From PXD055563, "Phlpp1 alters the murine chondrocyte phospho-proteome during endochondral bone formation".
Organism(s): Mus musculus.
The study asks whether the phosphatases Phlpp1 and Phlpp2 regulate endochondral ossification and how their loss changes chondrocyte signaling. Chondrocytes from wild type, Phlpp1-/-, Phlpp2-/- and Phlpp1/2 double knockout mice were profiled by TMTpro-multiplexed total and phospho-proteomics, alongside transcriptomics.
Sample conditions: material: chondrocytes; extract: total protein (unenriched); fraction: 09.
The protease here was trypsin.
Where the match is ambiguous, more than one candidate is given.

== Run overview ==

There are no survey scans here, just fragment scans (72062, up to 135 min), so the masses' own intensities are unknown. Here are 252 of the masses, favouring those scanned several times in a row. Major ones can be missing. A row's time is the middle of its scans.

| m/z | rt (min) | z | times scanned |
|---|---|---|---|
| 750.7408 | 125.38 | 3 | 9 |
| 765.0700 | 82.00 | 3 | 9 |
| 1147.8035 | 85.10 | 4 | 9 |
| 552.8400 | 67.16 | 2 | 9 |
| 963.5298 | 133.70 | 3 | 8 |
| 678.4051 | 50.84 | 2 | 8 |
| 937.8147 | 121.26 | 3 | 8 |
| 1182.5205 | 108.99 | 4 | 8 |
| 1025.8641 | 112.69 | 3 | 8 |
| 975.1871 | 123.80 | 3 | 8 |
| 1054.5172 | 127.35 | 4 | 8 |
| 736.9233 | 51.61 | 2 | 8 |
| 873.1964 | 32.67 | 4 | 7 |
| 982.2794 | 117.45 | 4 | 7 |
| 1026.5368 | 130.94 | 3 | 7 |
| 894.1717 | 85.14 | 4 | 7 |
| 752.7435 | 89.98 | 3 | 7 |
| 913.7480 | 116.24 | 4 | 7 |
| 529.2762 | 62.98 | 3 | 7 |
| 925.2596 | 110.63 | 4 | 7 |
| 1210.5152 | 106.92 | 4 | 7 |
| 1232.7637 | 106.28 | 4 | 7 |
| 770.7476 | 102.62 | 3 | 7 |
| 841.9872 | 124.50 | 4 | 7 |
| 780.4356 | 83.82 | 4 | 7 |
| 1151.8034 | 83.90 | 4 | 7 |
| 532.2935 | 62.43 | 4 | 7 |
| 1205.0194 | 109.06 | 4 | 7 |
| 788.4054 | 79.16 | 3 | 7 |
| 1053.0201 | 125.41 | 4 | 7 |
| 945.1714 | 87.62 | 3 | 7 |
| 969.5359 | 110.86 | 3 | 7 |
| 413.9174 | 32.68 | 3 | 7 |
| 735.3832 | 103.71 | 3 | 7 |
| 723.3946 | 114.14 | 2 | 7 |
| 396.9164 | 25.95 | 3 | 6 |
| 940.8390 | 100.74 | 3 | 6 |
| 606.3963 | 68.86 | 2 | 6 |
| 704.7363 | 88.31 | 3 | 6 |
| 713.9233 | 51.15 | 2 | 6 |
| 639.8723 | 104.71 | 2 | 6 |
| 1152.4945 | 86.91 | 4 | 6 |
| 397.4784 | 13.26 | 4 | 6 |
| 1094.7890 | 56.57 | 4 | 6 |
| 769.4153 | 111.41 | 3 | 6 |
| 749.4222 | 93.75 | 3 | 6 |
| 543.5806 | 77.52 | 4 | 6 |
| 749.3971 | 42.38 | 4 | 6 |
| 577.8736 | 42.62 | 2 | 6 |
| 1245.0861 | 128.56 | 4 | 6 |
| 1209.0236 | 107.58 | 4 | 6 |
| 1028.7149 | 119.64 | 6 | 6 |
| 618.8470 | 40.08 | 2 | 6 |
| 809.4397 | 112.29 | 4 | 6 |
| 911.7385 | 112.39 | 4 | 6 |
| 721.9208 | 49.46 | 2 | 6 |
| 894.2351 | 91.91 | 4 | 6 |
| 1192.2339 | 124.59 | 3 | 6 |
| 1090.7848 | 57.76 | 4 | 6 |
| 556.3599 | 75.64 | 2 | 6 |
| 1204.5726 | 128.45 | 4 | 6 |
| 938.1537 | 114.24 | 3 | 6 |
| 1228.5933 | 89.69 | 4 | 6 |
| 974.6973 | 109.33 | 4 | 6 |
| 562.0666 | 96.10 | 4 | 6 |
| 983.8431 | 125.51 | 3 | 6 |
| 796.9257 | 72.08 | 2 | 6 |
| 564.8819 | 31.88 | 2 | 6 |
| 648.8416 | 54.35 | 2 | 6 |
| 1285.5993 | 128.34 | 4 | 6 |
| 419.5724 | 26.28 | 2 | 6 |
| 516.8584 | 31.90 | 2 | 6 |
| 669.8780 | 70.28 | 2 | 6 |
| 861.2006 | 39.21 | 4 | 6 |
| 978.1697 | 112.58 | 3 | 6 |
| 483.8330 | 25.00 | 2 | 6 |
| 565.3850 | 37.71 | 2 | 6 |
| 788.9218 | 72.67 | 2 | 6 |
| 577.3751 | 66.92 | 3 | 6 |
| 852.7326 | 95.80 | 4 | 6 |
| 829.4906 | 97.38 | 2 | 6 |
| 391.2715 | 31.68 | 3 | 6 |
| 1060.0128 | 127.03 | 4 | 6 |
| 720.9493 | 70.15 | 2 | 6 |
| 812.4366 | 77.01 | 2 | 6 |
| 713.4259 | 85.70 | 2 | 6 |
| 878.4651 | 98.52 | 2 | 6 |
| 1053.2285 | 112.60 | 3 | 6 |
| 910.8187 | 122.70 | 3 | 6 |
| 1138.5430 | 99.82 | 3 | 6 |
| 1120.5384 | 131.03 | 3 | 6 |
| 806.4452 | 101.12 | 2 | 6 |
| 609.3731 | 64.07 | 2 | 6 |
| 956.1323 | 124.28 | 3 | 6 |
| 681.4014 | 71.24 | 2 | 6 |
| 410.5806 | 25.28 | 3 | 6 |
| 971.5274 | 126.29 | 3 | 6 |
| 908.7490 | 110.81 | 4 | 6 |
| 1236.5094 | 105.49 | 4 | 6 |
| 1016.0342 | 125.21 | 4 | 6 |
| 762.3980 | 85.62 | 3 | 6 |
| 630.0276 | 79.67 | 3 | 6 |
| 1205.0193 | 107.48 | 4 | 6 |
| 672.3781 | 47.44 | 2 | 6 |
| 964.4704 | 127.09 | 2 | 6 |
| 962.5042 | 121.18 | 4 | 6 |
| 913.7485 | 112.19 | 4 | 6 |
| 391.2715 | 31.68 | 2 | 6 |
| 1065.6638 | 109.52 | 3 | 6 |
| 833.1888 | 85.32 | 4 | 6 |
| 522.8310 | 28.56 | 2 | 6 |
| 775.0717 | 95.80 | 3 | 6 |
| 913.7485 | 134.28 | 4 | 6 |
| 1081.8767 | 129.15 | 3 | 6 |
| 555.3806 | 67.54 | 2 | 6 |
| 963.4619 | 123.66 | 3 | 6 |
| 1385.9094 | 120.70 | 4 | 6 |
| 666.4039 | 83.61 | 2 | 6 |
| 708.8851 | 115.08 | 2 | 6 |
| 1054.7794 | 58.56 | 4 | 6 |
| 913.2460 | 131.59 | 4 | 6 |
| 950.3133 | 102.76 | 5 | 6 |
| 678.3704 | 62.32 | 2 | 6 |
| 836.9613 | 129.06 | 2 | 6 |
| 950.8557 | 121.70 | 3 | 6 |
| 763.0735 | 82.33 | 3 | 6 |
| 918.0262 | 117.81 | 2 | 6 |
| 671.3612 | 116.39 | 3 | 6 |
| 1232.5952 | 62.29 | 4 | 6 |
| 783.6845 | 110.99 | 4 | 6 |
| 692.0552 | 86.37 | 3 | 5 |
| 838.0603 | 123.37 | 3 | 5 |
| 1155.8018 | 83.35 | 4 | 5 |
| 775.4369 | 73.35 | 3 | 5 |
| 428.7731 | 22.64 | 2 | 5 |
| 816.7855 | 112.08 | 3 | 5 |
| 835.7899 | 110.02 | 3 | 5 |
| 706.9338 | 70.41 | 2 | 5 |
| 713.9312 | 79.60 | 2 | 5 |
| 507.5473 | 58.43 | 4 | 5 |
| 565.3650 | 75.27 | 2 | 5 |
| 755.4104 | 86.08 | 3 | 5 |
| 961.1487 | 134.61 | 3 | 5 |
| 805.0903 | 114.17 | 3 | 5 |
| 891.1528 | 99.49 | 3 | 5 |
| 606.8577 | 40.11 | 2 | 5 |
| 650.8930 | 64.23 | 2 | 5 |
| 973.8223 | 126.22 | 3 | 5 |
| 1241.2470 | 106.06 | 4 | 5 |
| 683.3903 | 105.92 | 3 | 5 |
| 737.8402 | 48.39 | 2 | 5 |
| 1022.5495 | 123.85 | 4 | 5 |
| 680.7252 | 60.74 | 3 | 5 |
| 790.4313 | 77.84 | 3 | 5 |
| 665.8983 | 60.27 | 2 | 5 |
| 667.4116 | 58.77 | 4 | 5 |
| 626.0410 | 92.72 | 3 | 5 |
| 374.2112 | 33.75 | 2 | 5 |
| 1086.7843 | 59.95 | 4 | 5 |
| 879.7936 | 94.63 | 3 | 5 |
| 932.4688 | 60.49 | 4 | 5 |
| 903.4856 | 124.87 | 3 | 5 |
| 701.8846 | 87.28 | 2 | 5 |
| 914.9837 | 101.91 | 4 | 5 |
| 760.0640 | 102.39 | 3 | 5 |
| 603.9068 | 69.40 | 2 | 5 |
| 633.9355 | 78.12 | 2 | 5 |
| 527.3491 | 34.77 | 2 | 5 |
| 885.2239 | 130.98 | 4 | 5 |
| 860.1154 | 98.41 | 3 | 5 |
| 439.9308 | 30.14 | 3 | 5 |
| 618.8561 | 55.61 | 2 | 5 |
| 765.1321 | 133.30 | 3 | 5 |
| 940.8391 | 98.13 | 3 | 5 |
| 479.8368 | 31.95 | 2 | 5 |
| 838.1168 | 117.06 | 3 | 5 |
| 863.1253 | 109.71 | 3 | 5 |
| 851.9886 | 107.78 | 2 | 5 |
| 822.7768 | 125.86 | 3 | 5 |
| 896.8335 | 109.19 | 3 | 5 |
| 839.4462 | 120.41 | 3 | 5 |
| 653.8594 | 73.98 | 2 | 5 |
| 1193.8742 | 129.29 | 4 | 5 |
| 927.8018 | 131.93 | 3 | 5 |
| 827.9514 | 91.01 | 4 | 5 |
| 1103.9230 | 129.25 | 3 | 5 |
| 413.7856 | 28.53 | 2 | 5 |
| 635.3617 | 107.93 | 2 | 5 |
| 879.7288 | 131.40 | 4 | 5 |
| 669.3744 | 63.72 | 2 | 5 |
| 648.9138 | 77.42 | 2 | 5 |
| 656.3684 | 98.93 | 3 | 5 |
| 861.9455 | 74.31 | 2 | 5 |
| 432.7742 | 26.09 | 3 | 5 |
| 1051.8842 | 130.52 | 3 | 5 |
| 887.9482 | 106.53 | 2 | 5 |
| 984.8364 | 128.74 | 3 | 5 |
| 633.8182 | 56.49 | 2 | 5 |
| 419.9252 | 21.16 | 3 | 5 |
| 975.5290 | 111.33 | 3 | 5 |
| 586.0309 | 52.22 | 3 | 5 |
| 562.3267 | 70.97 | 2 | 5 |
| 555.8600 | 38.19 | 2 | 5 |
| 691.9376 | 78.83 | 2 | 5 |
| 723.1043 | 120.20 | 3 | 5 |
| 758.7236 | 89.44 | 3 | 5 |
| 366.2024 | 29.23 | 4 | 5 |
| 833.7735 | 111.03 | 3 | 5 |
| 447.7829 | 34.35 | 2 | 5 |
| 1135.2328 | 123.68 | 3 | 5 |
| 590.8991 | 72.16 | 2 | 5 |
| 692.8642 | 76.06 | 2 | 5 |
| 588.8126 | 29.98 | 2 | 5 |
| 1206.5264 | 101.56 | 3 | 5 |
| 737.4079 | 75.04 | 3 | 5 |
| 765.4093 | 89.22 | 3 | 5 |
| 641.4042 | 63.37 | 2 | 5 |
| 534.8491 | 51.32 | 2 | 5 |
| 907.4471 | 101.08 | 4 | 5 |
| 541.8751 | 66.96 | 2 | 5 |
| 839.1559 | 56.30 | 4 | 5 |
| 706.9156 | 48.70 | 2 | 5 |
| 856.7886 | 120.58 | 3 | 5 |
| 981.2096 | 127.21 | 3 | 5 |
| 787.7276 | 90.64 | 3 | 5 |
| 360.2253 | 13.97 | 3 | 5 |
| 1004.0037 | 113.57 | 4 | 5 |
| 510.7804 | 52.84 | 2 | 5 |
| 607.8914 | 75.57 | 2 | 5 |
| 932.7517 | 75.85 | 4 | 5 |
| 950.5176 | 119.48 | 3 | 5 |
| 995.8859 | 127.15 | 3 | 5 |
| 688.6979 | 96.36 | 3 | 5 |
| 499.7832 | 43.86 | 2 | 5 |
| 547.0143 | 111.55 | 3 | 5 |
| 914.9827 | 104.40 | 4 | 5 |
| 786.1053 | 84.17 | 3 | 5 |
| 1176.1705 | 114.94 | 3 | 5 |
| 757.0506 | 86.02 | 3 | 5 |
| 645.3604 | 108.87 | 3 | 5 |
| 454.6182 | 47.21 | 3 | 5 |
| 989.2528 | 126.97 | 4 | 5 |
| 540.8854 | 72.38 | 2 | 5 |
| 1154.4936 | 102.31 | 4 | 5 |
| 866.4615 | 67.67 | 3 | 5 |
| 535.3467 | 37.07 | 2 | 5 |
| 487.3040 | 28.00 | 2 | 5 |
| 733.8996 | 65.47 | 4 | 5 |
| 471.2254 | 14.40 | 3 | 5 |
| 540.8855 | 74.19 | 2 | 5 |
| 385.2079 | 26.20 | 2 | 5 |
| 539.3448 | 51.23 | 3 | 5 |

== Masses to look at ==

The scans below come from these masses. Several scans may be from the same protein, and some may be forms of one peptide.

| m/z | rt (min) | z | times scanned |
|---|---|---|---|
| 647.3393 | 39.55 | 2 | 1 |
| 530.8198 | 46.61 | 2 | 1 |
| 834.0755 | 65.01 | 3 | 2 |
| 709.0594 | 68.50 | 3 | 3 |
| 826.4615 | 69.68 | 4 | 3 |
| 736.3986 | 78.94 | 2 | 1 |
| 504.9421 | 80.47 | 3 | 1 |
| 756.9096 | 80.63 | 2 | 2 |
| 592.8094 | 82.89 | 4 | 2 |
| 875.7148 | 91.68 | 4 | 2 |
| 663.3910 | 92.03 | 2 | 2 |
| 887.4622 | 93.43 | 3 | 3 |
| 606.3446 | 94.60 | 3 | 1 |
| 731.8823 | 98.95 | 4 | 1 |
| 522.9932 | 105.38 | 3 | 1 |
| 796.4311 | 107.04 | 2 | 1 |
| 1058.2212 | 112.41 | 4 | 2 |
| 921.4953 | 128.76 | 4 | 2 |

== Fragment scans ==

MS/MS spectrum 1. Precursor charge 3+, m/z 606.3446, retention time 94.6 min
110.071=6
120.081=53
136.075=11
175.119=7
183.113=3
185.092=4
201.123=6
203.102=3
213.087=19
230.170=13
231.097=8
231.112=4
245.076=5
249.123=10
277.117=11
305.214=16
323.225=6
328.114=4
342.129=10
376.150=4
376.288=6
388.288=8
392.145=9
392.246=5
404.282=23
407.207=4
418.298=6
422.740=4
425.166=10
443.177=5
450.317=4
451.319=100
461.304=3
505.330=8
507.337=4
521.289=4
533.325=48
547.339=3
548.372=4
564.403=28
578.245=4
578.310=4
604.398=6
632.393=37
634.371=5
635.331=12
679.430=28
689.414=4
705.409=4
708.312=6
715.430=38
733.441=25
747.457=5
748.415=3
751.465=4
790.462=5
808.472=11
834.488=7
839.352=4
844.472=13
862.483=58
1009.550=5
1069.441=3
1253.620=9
Best candidate: (+304.21)-VEVTEFEDIK(+304.21)
Match confidence: 99%
Other contenders: none
Peaks accounted for:
m/z 120.081: immonium F
m/z 183.113: int(VT-H2O)
m/z 201.123: int(VT)
m/z 203.102: int(TE-CO)
m/z 213.087: int(TE-H2O)
m/z 231.097: int(TE)
m/z 245.076: int(ED)
m/z 249.123: int(EF-CO)
m/z 277.117: int(EF)
m/z 305.214: tag ion
m/z 376.288: a1
m/z 392.145: int(FED)
m/z 404.282: b1
m/z 451.319: y1
m/z 505.330: a2
m/z 533.325: b2
m/z 564.403: y2
m/z 604.398: a3
m/z 632.393: b3
m/z 679.430: y3
m/z 715.430: b4-H2O
m/z 733.441: b4
m/z 790.462: y4-H2O
m/z 808.472: y4
m/z 834.488: a5
m/z 844.472: b5-H2O
m/z 862.483: b5
m/z 1009.550: b6
m/z 1253.620: b8

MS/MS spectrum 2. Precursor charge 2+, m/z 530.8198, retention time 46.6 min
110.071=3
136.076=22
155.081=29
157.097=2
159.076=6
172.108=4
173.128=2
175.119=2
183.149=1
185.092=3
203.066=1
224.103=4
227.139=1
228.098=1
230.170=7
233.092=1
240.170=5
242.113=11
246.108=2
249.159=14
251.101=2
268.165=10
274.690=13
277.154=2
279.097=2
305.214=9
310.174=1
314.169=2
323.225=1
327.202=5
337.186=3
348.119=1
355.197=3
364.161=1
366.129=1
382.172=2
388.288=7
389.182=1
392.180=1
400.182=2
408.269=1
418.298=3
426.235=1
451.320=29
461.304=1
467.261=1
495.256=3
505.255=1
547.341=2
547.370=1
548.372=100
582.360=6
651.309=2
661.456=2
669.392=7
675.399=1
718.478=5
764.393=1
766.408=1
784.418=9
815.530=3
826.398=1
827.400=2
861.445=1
Best candidate: SASPGLPK(+304.21)
Match confidence: 99%
Other contenders: none
Peaks accounted for:
m/z 155.081: int(PG)
m/z 157.097: int(SP-CO)
m/z 159.076: b2
m/z 185.092: int(SP)
m/z 224.103: int(SPG-H2O)
m/z 228.098: b3-H2O
m/z 242.113: int(SPG)
m/z 246.108: b3
m/z 268.165: int(PGL)
m/z 305.214: tag ion
m/z 355.197: int(SPGL)
m/z 382.172: b5-H2O
m/z 400.182: b5
m/z 408.269: y5 2+
m/z 451.320: y1
m/z 495.256: b6-H2O
m/z 548.372: y2
m/z 661.456: y3
m/z 718.478: y4
m/z 815.530: y5

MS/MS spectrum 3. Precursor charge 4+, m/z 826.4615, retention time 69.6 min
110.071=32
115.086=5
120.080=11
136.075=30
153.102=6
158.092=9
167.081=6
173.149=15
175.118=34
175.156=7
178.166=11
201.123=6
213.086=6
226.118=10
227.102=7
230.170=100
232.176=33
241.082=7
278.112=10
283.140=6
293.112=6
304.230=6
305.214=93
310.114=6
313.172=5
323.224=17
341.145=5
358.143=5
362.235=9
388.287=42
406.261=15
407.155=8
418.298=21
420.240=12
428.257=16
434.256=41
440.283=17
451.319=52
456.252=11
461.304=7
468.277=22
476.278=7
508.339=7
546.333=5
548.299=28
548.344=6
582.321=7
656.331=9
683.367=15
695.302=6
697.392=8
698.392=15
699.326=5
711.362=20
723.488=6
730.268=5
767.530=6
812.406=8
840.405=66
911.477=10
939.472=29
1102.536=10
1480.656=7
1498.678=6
Best candidate: (+304.21)-ENYEVYK(+304.21)QEQEEELK(+304.21)K(+304.21)
Match confidence: 90%
Other contenders: none
Peaks accounted for:
m/z 136.075: immonium Y
m/z 305.214: tag ion
m/z 406.261: a1
m/z 407.155: int(NYE)
m/z 434.256: b1
m/z 451.319: y1
m/z 548.299: b2
m/z 683.367: a3
m/z 711.362: b3
m/z 812.406: a4
m/z 840.405: b4
m/z 911.477: a5
m/z 939.472: b5
m/z 1102.536: b6

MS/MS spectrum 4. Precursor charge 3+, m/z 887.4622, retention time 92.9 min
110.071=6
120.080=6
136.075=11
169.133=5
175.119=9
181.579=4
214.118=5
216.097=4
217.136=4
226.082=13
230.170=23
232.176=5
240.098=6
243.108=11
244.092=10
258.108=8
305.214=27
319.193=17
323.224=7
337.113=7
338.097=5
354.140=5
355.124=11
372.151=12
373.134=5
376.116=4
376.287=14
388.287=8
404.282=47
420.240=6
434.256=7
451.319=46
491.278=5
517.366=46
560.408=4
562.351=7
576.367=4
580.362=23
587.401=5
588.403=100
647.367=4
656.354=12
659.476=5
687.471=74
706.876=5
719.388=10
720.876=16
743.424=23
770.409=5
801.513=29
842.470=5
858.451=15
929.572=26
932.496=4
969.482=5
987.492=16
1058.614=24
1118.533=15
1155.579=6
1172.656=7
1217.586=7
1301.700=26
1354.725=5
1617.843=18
Best candidate: (+304.21)-VLAVNQENEQLMEDYEK(+304.21)
Match confidence: 99%
Other contenders: none
Peaks accounted for:
m/z 136.075: immonium Y
m/z 214.118: int(VN)
m/z 216.097: int(EN-CO)
m/z 226.082: int(EN-H2O)
m/z 240.098: int(QE-H2O)
m/z 243.108: int(NQ)
m/z 244.092: int(EN)
m/z 258.108: int(QE)
m/z 305.214: tag ion
m/z 354.140: int(NQE-H2O)
m/z 355.124: int(ENE-H2O)
m/z 372.151: int(NQE)
m/z 373.134: int(ENE)
m/z 376.116: int(MED)
m/z 376.287: a1
m/z 404.282: b1
m/z 451.319: y1
m/z 517.366: b2
m/z 560.408: a3
m/z 562.351: y2-H2O
m/z 580.362: y2
m/z 588.403: b3
m/z 659.476: a4
m/z 687.471: b4
m/z 743.424: y3
m/z 801.513: b5
m/z 858.451: y4
m/z 929.572: b6
m/z 969.482: y5-H2O
m/z 987.492: y5
m/z 1058.614: b7
m/z 1118.533: y6
m/z 1172.656: b8
m/z 1301.700: b9

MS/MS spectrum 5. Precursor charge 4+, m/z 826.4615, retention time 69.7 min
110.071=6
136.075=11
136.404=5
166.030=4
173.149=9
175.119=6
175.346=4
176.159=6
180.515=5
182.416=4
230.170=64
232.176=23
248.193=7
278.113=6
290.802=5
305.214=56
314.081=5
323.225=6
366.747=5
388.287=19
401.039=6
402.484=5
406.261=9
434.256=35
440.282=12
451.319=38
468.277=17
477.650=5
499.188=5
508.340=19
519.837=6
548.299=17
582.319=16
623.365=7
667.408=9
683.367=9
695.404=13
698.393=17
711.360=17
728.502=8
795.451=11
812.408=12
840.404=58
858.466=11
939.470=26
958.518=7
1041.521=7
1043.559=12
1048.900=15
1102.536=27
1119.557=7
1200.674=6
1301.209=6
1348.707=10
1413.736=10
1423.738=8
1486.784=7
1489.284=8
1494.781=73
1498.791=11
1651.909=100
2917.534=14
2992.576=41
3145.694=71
The same precursor as scan 3 and at about the same time. Recurring here: scan 3's b1, b2, b3, b4, b5, b6 and y1.
Best candidate: (+304.21)-ENYEVYK(+304.21)QEQEEELK(+304.21)K(+304.21)
Match confidence: 90%
Other contenders: none
Peaks accounted for:
m/z 136.075: immonium Y
m/z 305.214: tag ion
m/z 406.261: a1
m/z 434.256: b1
m/z 451.319: y1
m/z 548.299: b2
m/z 683.367: a3
m/z 711.360: b3
m/z 812.408: a4
m/z 840.404: b4
m/z 939.470: b5
m/z 1102.536: b6
m/z 1651.909: parent 2+

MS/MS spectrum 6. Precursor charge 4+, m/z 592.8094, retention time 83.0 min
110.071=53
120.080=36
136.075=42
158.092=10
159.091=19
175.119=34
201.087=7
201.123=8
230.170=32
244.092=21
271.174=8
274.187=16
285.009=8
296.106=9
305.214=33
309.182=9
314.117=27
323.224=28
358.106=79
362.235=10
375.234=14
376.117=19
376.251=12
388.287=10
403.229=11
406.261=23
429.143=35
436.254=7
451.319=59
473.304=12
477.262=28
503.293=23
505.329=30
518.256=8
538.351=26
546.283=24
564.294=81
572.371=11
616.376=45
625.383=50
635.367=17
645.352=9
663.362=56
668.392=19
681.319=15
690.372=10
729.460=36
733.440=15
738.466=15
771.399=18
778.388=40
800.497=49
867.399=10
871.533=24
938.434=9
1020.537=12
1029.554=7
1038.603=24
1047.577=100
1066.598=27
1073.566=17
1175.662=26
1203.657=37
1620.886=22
Best candidate: (+304.21)-YRPPTFHVQAWYDEVR
Match confidence: 99%
Other contenders: none
Peaks accounted for:
m/z 110.071: immonium H
m/z 120.080: immonium F
m/z 136.075: immonium Y
m/z 158.092: y1-NH3
m/z 159.091: immonium W
m/z 175.119: y1
m/z 274.187: y2
m/z 305.214: tag ion
m/z 403.229: y3
m/z 518.256: y4
m/z 681.319: y5
m/z 867.399: y6
m/z 938.434: y7
m/z 1038.603: a6
m/z 1066.598: b6
m/z 1175.662: a7
m/z 1203.657: b7

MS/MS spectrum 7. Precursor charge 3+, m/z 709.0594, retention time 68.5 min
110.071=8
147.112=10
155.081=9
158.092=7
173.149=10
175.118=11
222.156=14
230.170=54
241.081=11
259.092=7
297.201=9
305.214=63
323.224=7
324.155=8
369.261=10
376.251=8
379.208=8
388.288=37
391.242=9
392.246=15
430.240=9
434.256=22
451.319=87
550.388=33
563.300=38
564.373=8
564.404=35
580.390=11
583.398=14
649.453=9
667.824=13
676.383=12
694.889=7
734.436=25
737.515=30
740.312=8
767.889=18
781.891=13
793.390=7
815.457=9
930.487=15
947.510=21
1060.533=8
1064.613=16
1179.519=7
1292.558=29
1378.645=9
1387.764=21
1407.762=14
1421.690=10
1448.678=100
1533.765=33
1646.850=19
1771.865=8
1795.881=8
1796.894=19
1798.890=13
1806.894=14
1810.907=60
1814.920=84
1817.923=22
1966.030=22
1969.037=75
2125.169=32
Best candidate: (+304.21)-EEIRDEEENIIK(+304.21)
Match confidence: 99%
Other contenders: none
Peaks accounted for:
m/z 305.214: tag ion
m/z 434.256: b1
m/z 451.319: y1
m/z 563.300: b2
m/z 564.404: y2
m/z 667.824: b8 2+
m/z 676.383: b3
m/z 815.457: b4-NH3
m/z 930.487: b5-NH3
m/z 947.510: b5
m/z 1448.678: b9
m/z 2125.169: parent

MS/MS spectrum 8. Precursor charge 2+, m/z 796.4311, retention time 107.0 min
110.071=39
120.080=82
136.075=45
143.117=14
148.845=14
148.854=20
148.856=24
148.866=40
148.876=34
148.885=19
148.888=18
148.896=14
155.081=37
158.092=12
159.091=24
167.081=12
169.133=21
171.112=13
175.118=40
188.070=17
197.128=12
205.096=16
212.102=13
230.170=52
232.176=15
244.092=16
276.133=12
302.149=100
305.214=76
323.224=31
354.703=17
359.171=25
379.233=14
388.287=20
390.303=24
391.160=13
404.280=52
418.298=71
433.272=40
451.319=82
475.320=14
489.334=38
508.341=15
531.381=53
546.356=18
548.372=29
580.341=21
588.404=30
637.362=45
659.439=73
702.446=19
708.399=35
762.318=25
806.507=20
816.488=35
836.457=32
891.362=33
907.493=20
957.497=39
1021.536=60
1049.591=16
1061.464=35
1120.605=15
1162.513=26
Best candidate: (+304.21)-QFGAQANVIGPW
Match confidence: 99%
Other contenders: none
Peaks accounted for:
m/z 120.080: immonium F
m/z 159.091: immonium W
m/z 205.096: y1
m/z 276.133: int(FGA)
m/z 302.149: y2
m/z 305.214: tag ion
m/z 359.171: y3
m/z 433.272: b1
m/z 580.341: b2
m/z 637.362: b3
m/z 708.399: b4
m/z 836.457: b5
m/z 907.493: b6
m/z 1021.536: b7
m/z 1120.605: b8

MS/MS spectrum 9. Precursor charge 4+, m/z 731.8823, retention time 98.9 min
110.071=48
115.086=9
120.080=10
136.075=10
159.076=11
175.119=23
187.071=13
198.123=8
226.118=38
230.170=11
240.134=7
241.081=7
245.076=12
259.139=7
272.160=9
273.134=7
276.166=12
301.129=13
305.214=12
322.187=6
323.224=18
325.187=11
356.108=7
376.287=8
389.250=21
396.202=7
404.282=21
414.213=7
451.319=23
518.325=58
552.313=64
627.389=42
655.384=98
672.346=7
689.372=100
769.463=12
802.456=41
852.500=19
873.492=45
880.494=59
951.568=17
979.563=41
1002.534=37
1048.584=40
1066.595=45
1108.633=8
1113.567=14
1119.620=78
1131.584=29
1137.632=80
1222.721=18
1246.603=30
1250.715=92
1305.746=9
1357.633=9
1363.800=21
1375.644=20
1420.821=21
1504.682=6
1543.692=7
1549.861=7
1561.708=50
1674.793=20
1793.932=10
Best candidate: (+304.21)-VNHPQVSALLGEEDEEALHYLTR
Match confidence: 99%
Other contenders: none
Peaks accounted for:
m/z 110.071: immonium H
m/z 136.075: immonium Y
m/z 159.076: int(SA)
m/z 175.119: y1
m/z 187.071: int(GE)
m/z 198.123: int(PQ-CO)
m/z 226.118: int(PQ)
m/z 245.076: int(ED)
m/z 259.139: y2-NH3
m/z 272.160: int(SAL)
m/z 273.134: int(HY-CO)
m/z 276.166: y2
m/z 301.129: int(HY)
m/z 305.214: tag ion
m/z 322.187: int(ALH)
m/z 325.187: int(PQV)
m/z 376.287: a1
m/z 389.250: y3
m/z 404.282: b1
m/z 414.213: int(LHY)
m/z 518.325: b2
m/z 552.313: y4
m/z 627.389: a3
m/z 655.384: b3
m/z 672.346: y5-NH3
m/z 689.372: y5
m/z 802.456: y6
m/z 852.500: a5
m/z 873.492: y7
m/z 880.494: b5
m/z 951.568: a6
m/z 979.563: b6
m/z 1002.534: y8
m/z 1048.584: b7-H2O
m/z 1066.595: b7
m/z 1113.567: y9-H2O
m/z 1119.620: b8-H2O
m/z 1131.584: y9
m/z 1137.632: b8
m/z 1222.721: a9
m/z 1246.603: y10
m/z 1250.715: b9
m/z 1357.633: y11-H2O
m/z 1363.800: b10
m/z 1375.644: y11
m/z 1420.821: b11
m/z 1504.682: y12
m/z 1543.692: y13-H2O
m/z 1549.861: b12
m/z 1561.708: y13
m/z 1674.793: y14
m/z 1793.932: b14

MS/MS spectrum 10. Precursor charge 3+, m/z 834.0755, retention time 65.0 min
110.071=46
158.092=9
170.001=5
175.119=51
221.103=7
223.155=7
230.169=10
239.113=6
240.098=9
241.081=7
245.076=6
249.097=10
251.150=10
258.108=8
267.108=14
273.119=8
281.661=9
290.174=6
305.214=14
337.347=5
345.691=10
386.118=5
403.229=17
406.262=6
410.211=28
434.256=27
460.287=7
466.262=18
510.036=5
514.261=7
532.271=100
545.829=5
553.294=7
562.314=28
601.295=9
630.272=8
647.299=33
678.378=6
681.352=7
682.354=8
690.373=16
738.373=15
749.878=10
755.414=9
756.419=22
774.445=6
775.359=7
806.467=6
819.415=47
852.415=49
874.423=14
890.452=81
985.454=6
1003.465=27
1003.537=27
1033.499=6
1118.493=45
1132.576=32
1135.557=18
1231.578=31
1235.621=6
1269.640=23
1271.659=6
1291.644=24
Best candidate: (+304.21)-EQQEAIEHIDEVQN(+0.98)EIDR
Match confidence: 99%
Other contenders: none
Peaks accounted for:
m/z 110.071: immonium H
m/z 158.092: y1-NH3
m/z 175.119: y1
m/z 223.155: int(HI-CO)
m/z 239.113: int(EH-CO)
m/z 240.098: int(QE-H2O)
m/z 245.076: int(DE)
m/z 249.097: int(EH-H2O)
m/z 251.150: int(HI)
m/z 258.108: int(QE)
m/z 267.108: int(EH)
m/z 273.119: y2-NH3
m/z 305.214: tag ion
m/z 403.229: y3
m/z 406.262: a1
m/z 434.256: b1
m/z 514.261: y4-H2O
m/z 532.271: y4
m/z 562.314: b2
m/z 630.272: y5-NH3
m/z 647.299: y5
m/z 690.373: b3
m/z 775.359: y6
m/z 819.415: b4
m/z 874.423: y7
m/z 890.452: b5
m/z 985.454: y8-H2O
m/z 1003.465: y8
m/z 1003.537: b6
m/z 1118.493: y9
m/z 1132.576: b7
m/z 1231.578: y10
m/z 1269.640: b8

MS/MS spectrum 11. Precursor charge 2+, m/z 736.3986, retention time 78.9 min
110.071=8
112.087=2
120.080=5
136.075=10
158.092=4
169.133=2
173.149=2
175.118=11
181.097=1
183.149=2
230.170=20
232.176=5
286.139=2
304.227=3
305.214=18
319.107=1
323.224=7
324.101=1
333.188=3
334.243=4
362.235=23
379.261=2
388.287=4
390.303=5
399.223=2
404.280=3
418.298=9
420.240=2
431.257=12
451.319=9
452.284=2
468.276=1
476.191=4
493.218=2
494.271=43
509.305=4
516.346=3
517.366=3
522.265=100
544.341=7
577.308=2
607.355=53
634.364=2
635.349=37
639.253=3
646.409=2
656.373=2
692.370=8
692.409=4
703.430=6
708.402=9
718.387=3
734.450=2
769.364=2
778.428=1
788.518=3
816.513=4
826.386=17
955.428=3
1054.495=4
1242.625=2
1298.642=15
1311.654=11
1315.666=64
Best candidate: (+304.21)-LVEGLYC(+57.02)GTR
Match confidence: 99%
Other contenders: none
Peaks accounted for:
m/z 112.087: immonium R-NH3
m/z 136.075: immonium Y
m/z 158.092: y1-NH3
m/z 175.118: y1
m/z 305.214: tag ion
m/z 333.188: y3
m/z 390.303: a1
m/z 418.298: b1
m/z 476.191: y4-NH3
m/z 493.218: y4
m/z 517.366: b2
m/z 639.253: y5-NH3
m/z 646.409: b3
m/z 703.430: b4
m/z 769.364: y6
m/z 788.518: a5
m/z 816.513: b5
m/z 826.386: y7
m/z 955.428: y8
m/z 1054.495: y9

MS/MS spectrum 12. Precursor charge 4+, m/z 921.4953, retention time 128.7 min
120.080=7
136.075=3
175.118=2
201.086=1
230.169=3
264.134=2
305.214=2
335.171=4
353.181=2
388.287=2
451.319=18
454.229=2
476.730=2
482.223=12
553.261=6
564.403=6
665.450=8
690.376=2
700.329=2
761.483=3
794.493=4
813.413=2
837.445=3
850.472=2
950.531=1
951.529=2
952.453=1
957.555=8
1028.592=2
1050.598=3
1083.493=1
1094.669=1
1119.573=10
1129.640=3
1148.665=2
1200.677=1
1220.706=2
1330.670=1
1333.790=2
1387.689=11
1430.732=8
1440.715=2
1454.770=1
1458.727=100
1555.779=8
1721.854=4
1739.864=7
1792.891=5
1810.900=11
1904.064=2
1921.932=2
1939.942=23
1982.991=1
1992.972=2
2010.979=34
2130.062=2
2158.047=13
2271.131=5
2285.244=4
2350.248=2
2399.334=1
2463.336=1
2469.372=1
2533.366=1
Best candidate: (+304.21)-YRPEPGDGPGGAPPSAEAFLLVATAYETLK(+304.21)
Match confidence: 99%
Other contenders: none
Peaks accounted for:
m/z 120.080: immonium F
m/z 136.075: immonium Y
m/z 201.086: int(AE)
m/z 305.214: tag ion
m/z 353.181: int(APPS)
m/z 451.319: y1
m/z 482.223: int(PPSAE)
m/z 553.261: int(PPSAEA)
m/z 564.403: y2
m/z 665.450: y3
m/z 794.493: y4
m/z 850.472: b4
m/z 957.555: y5
m/z 1028.592: y6
m/z 1119.573: b7
m/z 1129.640: y7
m/z 1200.677: y8
m/z 1330.670: b10
m/z 1387.689: b11
m/z 1430.732: a12
m/z 1440.715: b12-H2O
m/z 1458.727: b12
m/z 1555.779: b13
m/z 1721.854: b15-H2O
m/z 1739.864: b15
m/z 1792.891: b16-H2O
m/z 1810.900: b16
m/z 1921.932: b17-H2O
m/z 1939.942: b17
m/z 1982.991: a18
m/z 1992.972: b18-H2O
m/z 2010.979: b18
m/z 2130.062: a19
m/z 2158.047: b19
m/z 2271.131: b20
Apparently also in the isolation window: (+304.21)-IK(+304.21)EDEDDK(+304.21)TVM(+15.99)DLAVVLFETATLR (4+), giving y1 175.118, y6 690.376, y7 837.445, y8 950.531, b4 1094.669, y10 1148.665

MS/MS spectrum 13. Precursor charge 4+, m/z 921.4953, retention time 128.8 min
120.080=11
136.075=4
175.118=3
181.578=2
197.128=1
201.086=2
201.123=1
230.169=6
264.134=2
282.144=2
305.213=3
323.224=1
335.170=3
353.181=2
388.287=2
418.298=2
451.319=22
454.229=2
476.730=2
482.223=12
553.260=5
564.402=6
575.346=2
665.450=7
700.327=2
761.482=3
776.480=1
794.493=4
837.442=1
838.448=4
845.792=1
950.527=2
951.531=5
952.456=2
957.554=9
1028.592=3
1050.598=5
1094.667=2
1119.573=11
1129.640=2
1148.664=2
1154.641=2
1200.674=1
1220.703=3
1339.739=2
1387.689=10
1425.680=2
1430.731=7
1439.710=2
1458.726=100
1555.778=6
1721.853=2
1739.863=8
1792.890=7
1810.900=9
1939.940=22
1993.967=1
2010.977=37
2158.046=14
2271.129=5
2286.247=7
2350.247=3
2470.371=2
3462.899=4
Same precursor as scan 12 and at about the same time. Shared peaks include scan 12's y1, y2, y3, y4, y5, y6, y7 and y8.
Best candidate: (+304.21)-YRPEPGDGPGGAPPSAEAFLLVATAYETLK(+304.21)
Match confidence: 99%
Other contenders: none
Peaks accounted for:
m/z 120.080: immonium F
m/z 136.075: immonium Y
m/z 201.086: int(AE)
m/z 264.134: int(PPS-H2O)
m/z 282.144: int(PPS)
m/z 305.213: tag ion
m/z 353.181: int(APPS)
m/z 451.319: y1
m/z 482.223: int(PPSAE)
m/z 553.260: int(PPSAEA)
m/z 564.402: y2
m/z 665.450: y3
m/z 776.480: y4-H2O
m/z 794.493: y4
m/z 957.554: y5
m/z 1028.592: y6
m/z 1119.573: b7
m/z 1129.640: y7
m/z 1200.674: y8
m/z 1387.689: b11
m/z 1430.731: a12
m/z 1458.726: b12
m/z 1555.778: b13
m/z 1721.853: b15-H2O
m/z 1739.863: b15
m/z 1792.890: b16-H2O
m/z 1810.900: b16
m/z 1939.940: b17
m/z 1993.967: b18-NH3
m/z 2010.977: b18
m/z 2158.046: b19
m/z 2271.129: b20
Apparently also in the isolation window: (+304.21)-IK(+304.21)EDEDDK(+304.21)TVM(+15.99)DLAVVLFETATLR (4+), giving y1 175.118, y7 837.442, y8 950.527, b4 1094.667, y10 1148.664

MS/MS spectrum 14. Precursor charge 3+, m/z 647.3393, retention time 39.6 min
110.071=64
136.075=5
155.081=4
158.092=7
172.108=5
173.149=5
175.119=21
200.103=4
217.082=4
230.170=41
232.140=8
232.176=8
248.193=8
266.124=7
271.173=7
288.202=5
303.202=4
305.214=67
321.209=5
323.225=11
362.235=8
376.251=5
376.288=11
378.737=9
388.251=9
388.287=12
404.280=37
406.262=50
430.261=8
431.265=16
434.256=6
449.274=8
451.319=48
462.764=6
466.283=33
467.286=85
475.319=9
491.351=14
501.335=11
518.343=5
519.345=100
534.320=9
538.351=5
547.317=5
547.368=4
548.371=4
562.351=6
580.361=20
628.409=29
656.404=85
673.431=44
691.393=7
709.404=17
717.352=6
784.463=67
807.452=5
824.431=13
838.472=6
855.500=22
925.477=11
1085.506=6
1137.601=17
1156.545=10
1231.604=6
Best candidate: (+304.21)-TLHQAC(+57.02)TDEEK(+304.21)
Match confidence: 99%
Other contenders: none
Peaks accounted for:
m/z 110.071: immonium H
m/z 172.108: int(QA-CO)
m/z 200.103: int(QA)
m/z 217.082: int(TD)
m/z 266.124: int(HQ)
m/z 305.214: tag ion
m/z 406.262: b1
m/z 451.319: y1
m/z 491.351: a2
m/z 501.335: b2-H2O
m/z 519.345: b2
m/z 562.351: y2-H2O
m/z 580.361: y2
m/z 628.409: a3
m/z 656.404: b3
m/z 691.393: y3-H2O
m/z 709.404: y3
m/z 784.463: b4
m/z 824.431: y4
m/z 838.472: b5-NH3
m/z 855.500: b5
m/z 925.477: y5
m/z 1085.506: y6
m/z 1156.545: y7
m/z 1231.604: b8

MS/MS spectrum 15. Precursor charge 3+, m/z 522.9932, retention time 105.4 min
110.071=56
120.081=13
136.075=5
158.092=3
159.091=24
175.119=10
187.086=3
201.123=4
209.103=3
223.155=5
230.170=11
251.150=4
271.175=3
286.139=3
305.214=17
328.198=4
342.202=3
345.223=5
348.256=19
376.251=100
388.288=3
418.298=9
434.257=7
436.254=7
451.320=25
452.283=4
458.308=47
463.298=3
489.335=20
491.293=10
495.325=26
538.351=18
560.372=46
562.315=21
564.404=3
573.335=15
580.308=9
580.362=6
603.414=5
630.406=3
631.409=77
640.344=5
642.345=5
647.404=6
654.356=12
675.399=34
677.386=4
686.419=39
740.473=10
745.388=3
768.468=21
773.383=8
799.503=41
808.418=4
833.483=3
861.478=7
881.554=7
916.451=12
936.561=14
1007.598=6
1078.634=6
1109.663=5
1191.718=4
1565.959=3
Best candidate: (+304.21)-ALAAHLLDLGLR
Match confidence: 99%
Other contenders: none
Peaks accounted for:
m/z 110.071: immonium H
m/z 158.092: y1-NH3
m/z 175.119: y1
m/z 209.103: int(AH)
m/z 223.155: int(HL-CO)
m/z 251.150: int(HL)
m/z 271.175: y2-NH3
m/z 286.139: int(DLG)
m/z 305.214: tag ion
m/z 328.198: y3-NH3
m/z 342.202: int(LLD)
m/z 345.223: y3
m/z 348.256: a1
m/z 376.251: b1
m/z 458.308: y4
m/z 489.335: b2
m/z 560.372: b3
m/z 573.335: y5
m/z 603.414: a4
m/z 631.409: b4
m/z 686.419: y6
m/z 740.473: a5
m/z 768.468: b5
m/z 799.503: y7
m/z 881.554: b6
m/z 936.561: y8
m/z 1007.598: y9
m/z 1078.634: y10
m/z 1109.663: b8
m/z 1191.718: y11

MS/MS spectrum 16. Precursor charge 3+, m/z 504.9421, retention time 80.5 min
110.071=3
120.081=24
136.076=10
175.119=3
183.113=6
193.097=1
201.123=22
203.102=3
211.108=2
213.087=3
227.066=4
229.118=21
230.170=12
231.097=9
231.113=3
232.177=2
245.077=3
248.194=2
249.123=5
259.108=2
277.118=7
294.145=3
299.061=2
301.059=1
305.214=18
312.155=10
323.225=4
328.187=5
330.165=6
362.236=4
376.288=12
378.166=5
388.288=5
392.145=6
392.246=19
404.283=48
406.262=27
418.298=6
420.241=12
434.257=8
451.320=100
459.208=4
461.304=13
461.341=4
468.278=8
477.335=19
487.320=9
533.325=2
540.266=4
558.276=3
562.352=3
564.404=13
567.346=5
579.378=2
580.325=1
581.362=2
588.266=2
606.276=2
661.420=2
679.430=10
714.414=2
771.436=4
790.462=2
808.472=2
Compared with scan 1, the neutral mass is about 304.21 Da lighter. Shared peaks include scan 1's y1, y2, y3 and y4. Moved by the same mass: scan 1's b2 to 229.118, b3 to 328.187, b5 to 558.276.
Best candidate: VEVTEFEDIK(+304.21)
Match confidence: 99%
Other contenders: none
Peaks accounted for:
m/z 120.081: immonium F
m/z 201.123: a2
m/z 211.108: b2-H2O
m/z 229.118: b2
m/z 305.214: tag ion
m/z 312.155: int(EVT-H2O)
m/z 328.187: b3
m/z 330.165: int(EVT)
m/z 378.166: int(TEF)
m/z 392.145: int(FED)
m/z 451.320: y1
m/z 459.208: int(EVTE)
m/z 540.266: b5-H2O
m/z 558.276: b5
m/z 564.404: y2
m/z 661.420: y3-H2O
m/z 679.430: y3
m/z 790.462: y4-H2O
m/z 808.472: y4

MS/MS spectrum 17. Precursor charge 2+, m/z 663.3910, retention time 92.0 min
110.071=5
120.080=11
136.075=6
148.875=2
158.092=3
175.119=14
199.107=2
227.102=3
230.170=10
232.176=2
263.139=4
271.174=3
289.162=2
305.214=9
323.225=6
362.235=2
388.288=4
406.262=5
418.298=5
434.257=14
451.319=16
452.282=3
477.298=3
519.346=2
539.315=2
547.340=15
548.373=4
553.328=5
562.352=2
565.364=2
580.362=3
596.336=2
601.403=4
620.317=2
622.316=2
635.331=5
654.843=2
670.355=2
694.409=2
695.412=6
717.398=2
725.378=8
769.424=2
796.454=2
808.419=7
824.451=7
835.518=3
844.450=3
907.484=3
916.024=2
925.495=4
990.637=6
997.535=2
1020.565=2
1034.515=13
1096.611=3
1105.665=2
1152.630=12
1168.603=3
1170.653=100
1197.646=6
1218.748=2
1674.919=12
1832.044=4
Best candidate: (+304.21)-GSFEVTLLR
Match confidence: 99%
Other contenders: none
Peaks accounted for:
m/z 120.080: immonium F
m/z 158.092: y1-NH3
m/z 175.119: y1
m/z 271.174: y2-NH3
m/z 305.214: tag ion
m/z 362.235: b1
m/z 596.336: b3
m/z 601.403: y5
m/z 725.378: b4
m/z 796.454: a5
m/z 824.451: b5
m/z 907.484: b6-H2O
m/z 925.495: b6
m/z 1020.565: b7-H2O

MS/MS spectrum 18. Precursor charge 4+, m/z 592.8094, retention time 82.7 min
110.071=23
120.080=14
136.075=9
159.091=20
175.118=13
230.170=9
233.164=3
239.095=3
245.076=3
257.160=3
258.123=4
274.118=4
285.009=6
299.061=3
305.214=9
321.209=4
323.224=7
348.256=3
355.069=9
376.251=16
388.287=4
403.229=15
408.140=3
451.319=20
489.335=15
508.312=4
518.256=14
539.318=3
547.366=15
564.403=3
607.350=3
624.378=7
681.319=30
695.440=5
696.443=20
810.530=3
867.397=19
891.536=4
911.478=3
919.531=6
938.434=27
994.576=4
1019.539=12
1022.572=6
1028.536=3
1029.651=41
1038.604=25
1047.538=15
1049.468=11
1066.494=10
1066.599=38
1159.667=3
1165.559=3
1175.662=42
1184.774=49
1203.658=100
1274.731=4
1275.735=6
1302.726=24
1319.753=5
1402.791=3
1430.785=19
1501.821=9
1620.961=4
Same precursor as scan 6 and at about the same time. The peaks in common include scan 6's b6, b7, y1, y3, y4, y5, y6 and y7.
Best candidate: (+304.21)-YRPPTFHVQAWYDEVR
Match confidence: 99%
Other contenders: none
Peaks accounted for:
m/z 110.071: immonium H
m/z 120.080: immonium F
m/z 136.075: immonium Y
m/z 159.091: immonium W
m/z 175.118: y1
m/z 245.076: int(DE)
m/z 257.160: y2-NH3
m/z 258.123: int(AW)
m/z 305.214: tag ion
m/z 403.229: y3
m/z 408.140: int(YDE)
m/z 518.256: y4
m/z 607.350: b2-NH3
m/z 624.378: b2
m/z 681.319: y5
m/z 867.397: y6
m/z 891.536: a5
m/z 919.531: b5
m/z 938.434: y7
m/z 1038.604: a6
m/z 1049.468: y8-NH3
m/z 1066.494: y8
m/z 1066.599: b6
m/z 1165.559: y9
m/z 1175.662: a7
m/z 1203.658: b7
m/z 1274.731: a8
m/z 1275.735: a8 M+1
m/z 1302.726: b8
m/z 1402.791: a9
m/z 1430.785: b9
m/z 1501.821: b10

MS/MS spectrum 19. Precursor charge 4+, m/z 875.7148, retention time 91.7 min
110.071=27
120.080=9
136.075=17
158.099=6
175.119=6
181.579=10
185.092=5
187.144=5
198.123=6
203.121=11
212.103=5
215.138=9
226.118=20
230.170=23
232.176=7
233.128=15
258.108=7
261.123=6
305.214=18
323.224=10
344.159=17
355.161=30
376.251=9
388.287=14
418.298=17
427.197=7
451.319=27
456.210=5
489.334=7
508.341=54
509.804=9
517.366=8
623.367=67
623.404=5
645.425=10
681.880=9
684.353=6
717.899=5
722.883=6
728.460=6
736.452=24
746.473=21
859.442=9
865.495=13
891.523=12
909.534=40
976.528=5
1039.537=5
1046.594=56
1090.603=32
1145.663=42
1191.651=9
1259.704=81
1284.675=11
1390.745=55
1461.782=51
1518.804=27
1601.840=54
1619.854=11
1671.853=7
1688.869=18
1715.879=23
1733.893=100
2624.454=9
Best candidate: (+304.21)-IVQTYHVNMAGTNPYTTITPQEIN(+0.98)GK(+304.21)
Match confidence: 99%
Other contenders: none
Peaks accounted for:
m/z 110.071: immonium H
m/z 136.075: immonium Y
m/z 187.144: int(TI-CO)
m/z 198.123: int(PQ-CO)
m/z 212.103: int(NP)
m/z 215.138: int(TI)
m/z 226.118: int(PQ)
m/z 233.128: int(PY-CO)
m/z 258.108: int(QE)
m/z 261.123: int(PY)
m/z 305.214: tag ion
m/z 355.161: int(PQE)
m/z 418.298: b1
m/z 451.319: y1
m/z 456.210: int(TPQE)
m/z 508.341: y2
m/z 517.366: b2
m/z 623.367: y3
m/z 645.425: b3
m/z 722.883: b10-NH3 2+
m/z 728.460: b4-H2O
m/z 736.452: y4
m/z 746.473: b4
m/z 865.495: y5
m/z 891.523: b5-H2O
m/z 909.534: b5
m/z 976.528: y6-NH3
m/z 1046.594: b6
m/z 1090.603: y7
m/z 1145.663: b7
m/z 1191.651: y8
m/z 1259.704: b8
m/z 1390.745: b9
m/z 1461.782: b10
m/z 1518.804: b11
m/z 1601.840: b12-H2O
m/z 1619.854: b12
m/z 1715.879: b13-H2O
m/z 1733.893: b13

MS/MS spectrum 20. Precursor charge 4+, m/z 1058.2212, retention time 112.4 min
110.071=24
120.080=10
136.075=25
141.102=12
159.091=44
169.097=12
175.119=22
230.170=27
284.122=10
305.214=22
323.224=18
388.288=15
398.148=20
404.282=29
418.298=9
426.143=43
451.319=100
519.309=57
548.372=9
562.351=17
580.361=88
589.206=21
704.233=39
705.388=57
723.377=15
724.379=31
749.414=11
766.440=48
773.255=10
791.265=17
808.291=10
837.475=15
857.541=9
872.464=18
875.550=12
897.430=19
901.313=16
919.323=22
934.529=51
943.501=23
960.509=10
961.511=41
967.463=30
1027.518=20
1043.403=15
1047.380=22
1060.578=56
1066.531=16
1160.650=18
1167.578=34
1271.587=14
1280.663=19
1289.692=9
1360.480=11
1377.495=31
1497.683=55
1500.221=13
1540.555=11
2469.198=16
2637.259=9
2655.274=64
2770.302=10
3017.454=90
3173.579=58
Best candidate: (+42.01)-MDHYDSQQTNDYMQPEEDWDRDLLLDPAWEK(+304.21)
Match confidence: 90%
Other contenders: none
Peaks accounted for:
m/z 110.071: immonium H
m/z 136.075: immonium Y
m/z 141.102: int(PA-CO)
m/z 159.091: immonium W
m/z 169.097: int(PA)
m/z 284.122: int(DPA)
m/z 305.214: tag ion
m/z 398.148: a3
m/z 426.143: b3
m/z 451.319: y1
m/z 562.351: y2-H2O
m/z 580.361: y2
m/z 589.206: b4
m/z 704.233: b5
m/z 749.414: y3-NH3
m/z 766.440: y3
m/z 773.255: b6-H2O
m/z 791.265: b6
m/z 837.475: y4
m/z 901.313: b7-H2O
m/z 919.323: b7
m/z 934.529: y5
m/z 1047.380: b8
m/z 1167.578: y16 2+
m/z 1360.480: b11-NH3
m/z 1377.495: b11
m/z 1540.555: b12

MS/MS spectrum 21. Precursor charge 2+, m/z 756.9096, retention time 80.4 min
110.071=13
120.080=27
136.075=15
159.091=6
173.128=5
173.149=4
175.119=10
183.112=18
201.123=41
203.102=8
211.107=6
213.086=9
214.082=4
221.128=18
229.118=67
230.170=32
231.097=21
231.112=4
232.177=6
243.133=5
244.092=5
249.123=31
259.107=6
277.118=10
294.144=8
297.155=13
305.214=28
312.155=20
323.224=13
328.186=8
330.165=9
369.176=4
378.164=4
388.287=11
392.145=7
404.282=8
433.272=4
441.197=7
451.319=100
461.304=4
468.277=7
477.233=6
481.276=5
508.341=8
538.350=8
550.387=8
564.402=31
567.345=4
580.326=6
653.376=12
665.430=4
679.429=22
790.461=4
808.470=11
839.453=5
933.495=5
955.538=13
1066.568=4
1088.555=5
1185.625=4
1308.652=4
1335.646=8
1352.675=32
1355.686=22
The same neutral mass as scan 16, at another charge and at about the same time. The peaks in common include that scan's b2, b3, y1, y2, y3 and y4.
Best candidate: VEVTEFEDIK(+304.21)
Match confidence: 99%
Other contenders: none
Peaks accounted for:
m/z 120.080: immonium F
m/z 201.123: a2
m/z 211.107: b2-H2O
m/z 229.118: b2
m/z 305.214: tag ion
m/z 312.155: int(EVT-H2O)
m/z 328.186: b3
m/z 330.165: int(EVT)
m/z 378.164: int(TEF)
m/z 392.145: int(FED)
m/z 451.319: y1
m/z 477.233: int(VTEF)
m/z 564.402: y2
m/z 679.429: y3
m/z 790.461: y4-H2O
m/z 808.470: y4
m/z 955.538: y5
m/z 1066.568: y6-H2O
m/z 1185.625: y7

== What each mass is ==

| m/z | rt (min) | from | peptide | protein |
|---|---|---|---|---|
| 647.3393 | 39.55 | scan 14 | (+304.21)-TLHQAC(+57.02)TDEEK(+304.21) | Dnaaf5 |
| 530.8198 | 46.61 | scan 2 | SASPGLPK(+304.21) | Set |
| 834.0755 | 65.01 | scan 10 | (+304.21)-EQQEAIEHIDEVQN(+0.98)EIDR | Set |
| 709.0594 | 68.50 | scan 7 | (+304.21)-EEIRDEEENIIK(+304.21) | Dnajc25 |
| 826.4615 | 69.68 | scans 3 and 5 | (+304.21)-ENYEVYK(+304.21)QEQEEELK(+304.21)K(+304.21) | Dnajc25 |
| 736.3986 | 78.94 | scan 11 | (+304.21)-LVEGLYC(+57.02)GTR | Dnajc25 |
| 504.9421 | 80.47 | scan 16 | VEVTEFEDIK(+304.21) | Set |
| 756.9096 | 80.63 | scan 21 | VEVTEFEDIK(+304.21) | Set |
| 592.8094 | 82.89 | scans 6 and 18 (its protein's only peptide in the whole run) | (+304.21)-YRPPTFHVQAWYDEVR | Crispld1 (rests on one peptide) |
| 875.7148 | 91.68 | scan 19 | (+304.21)-IVQTYHVNMAGTNPYTTITPQEIN(+0.98)GK(+304.21) | Actn1 |
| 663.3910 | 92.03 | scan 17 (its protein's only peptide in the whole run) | (+304.21)-GSFEVTLLR | Selenoh (rests on one peptide) |
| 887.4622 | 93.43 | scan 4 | (+304.21)-VLAVNQENEQLMEDYEK(+304.21) | Actn1 |
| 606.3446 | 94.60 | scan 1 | (+304.21)-VEVTEFEDIK(+304.21) | Set |
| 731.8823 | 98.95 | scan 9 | (+304.21)-VNHPQVSALLGEEDEEALHYLTR | Set |
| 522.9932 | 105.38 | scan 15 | (+304.21)-ALAAHLLDLGLR | Dnaaf5 |
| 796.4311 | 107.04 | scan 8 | (+304.21)-QFGAQANVIGPW | Actn1 |
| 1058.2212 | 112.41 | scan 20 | (+42.01)-MDHYDSQQTNDYMQPEEDWDRDLLLDPAWEK(+304.21) | Actn1 |
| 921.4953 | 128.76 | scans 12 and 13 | (+304.21)-YRPEPGDGPGGAPPSAEAFLLVATAYETLK(+304.21) | Dnajc25 |

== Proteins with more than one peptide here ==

- Scans 1, 2, 9, 10, 16 and 21: 4 peptides of Protein SET (Set, Q9EQU5). These scans cover residues 28-35, 39-56 and 99-131 of its 289 residues.
- Scans 3, 5, 7, 11, 12 and 13: 4 peptides of DnaJ homolog subfamily C member 25 (Dnajc25, A2ALW5). These scans cover residues 38-47, 80-109, 209-220 and 314-329 of its 357 residues.
- Scans 4, 8, 19 and 20: 4 peptides of Alpha-actinin-1 (Actn1, Q7TPR4). These scans cover residues 1-31, 265-281, 578-603 and 634-645 of its 892 residues.
- Scans 14 and 15: 2 peptides of Dynein axonemal assembly factor 5 (Dnaaf5, B9EJR8). These scans cover residues 92-103 and 402-412 of its 853 residues.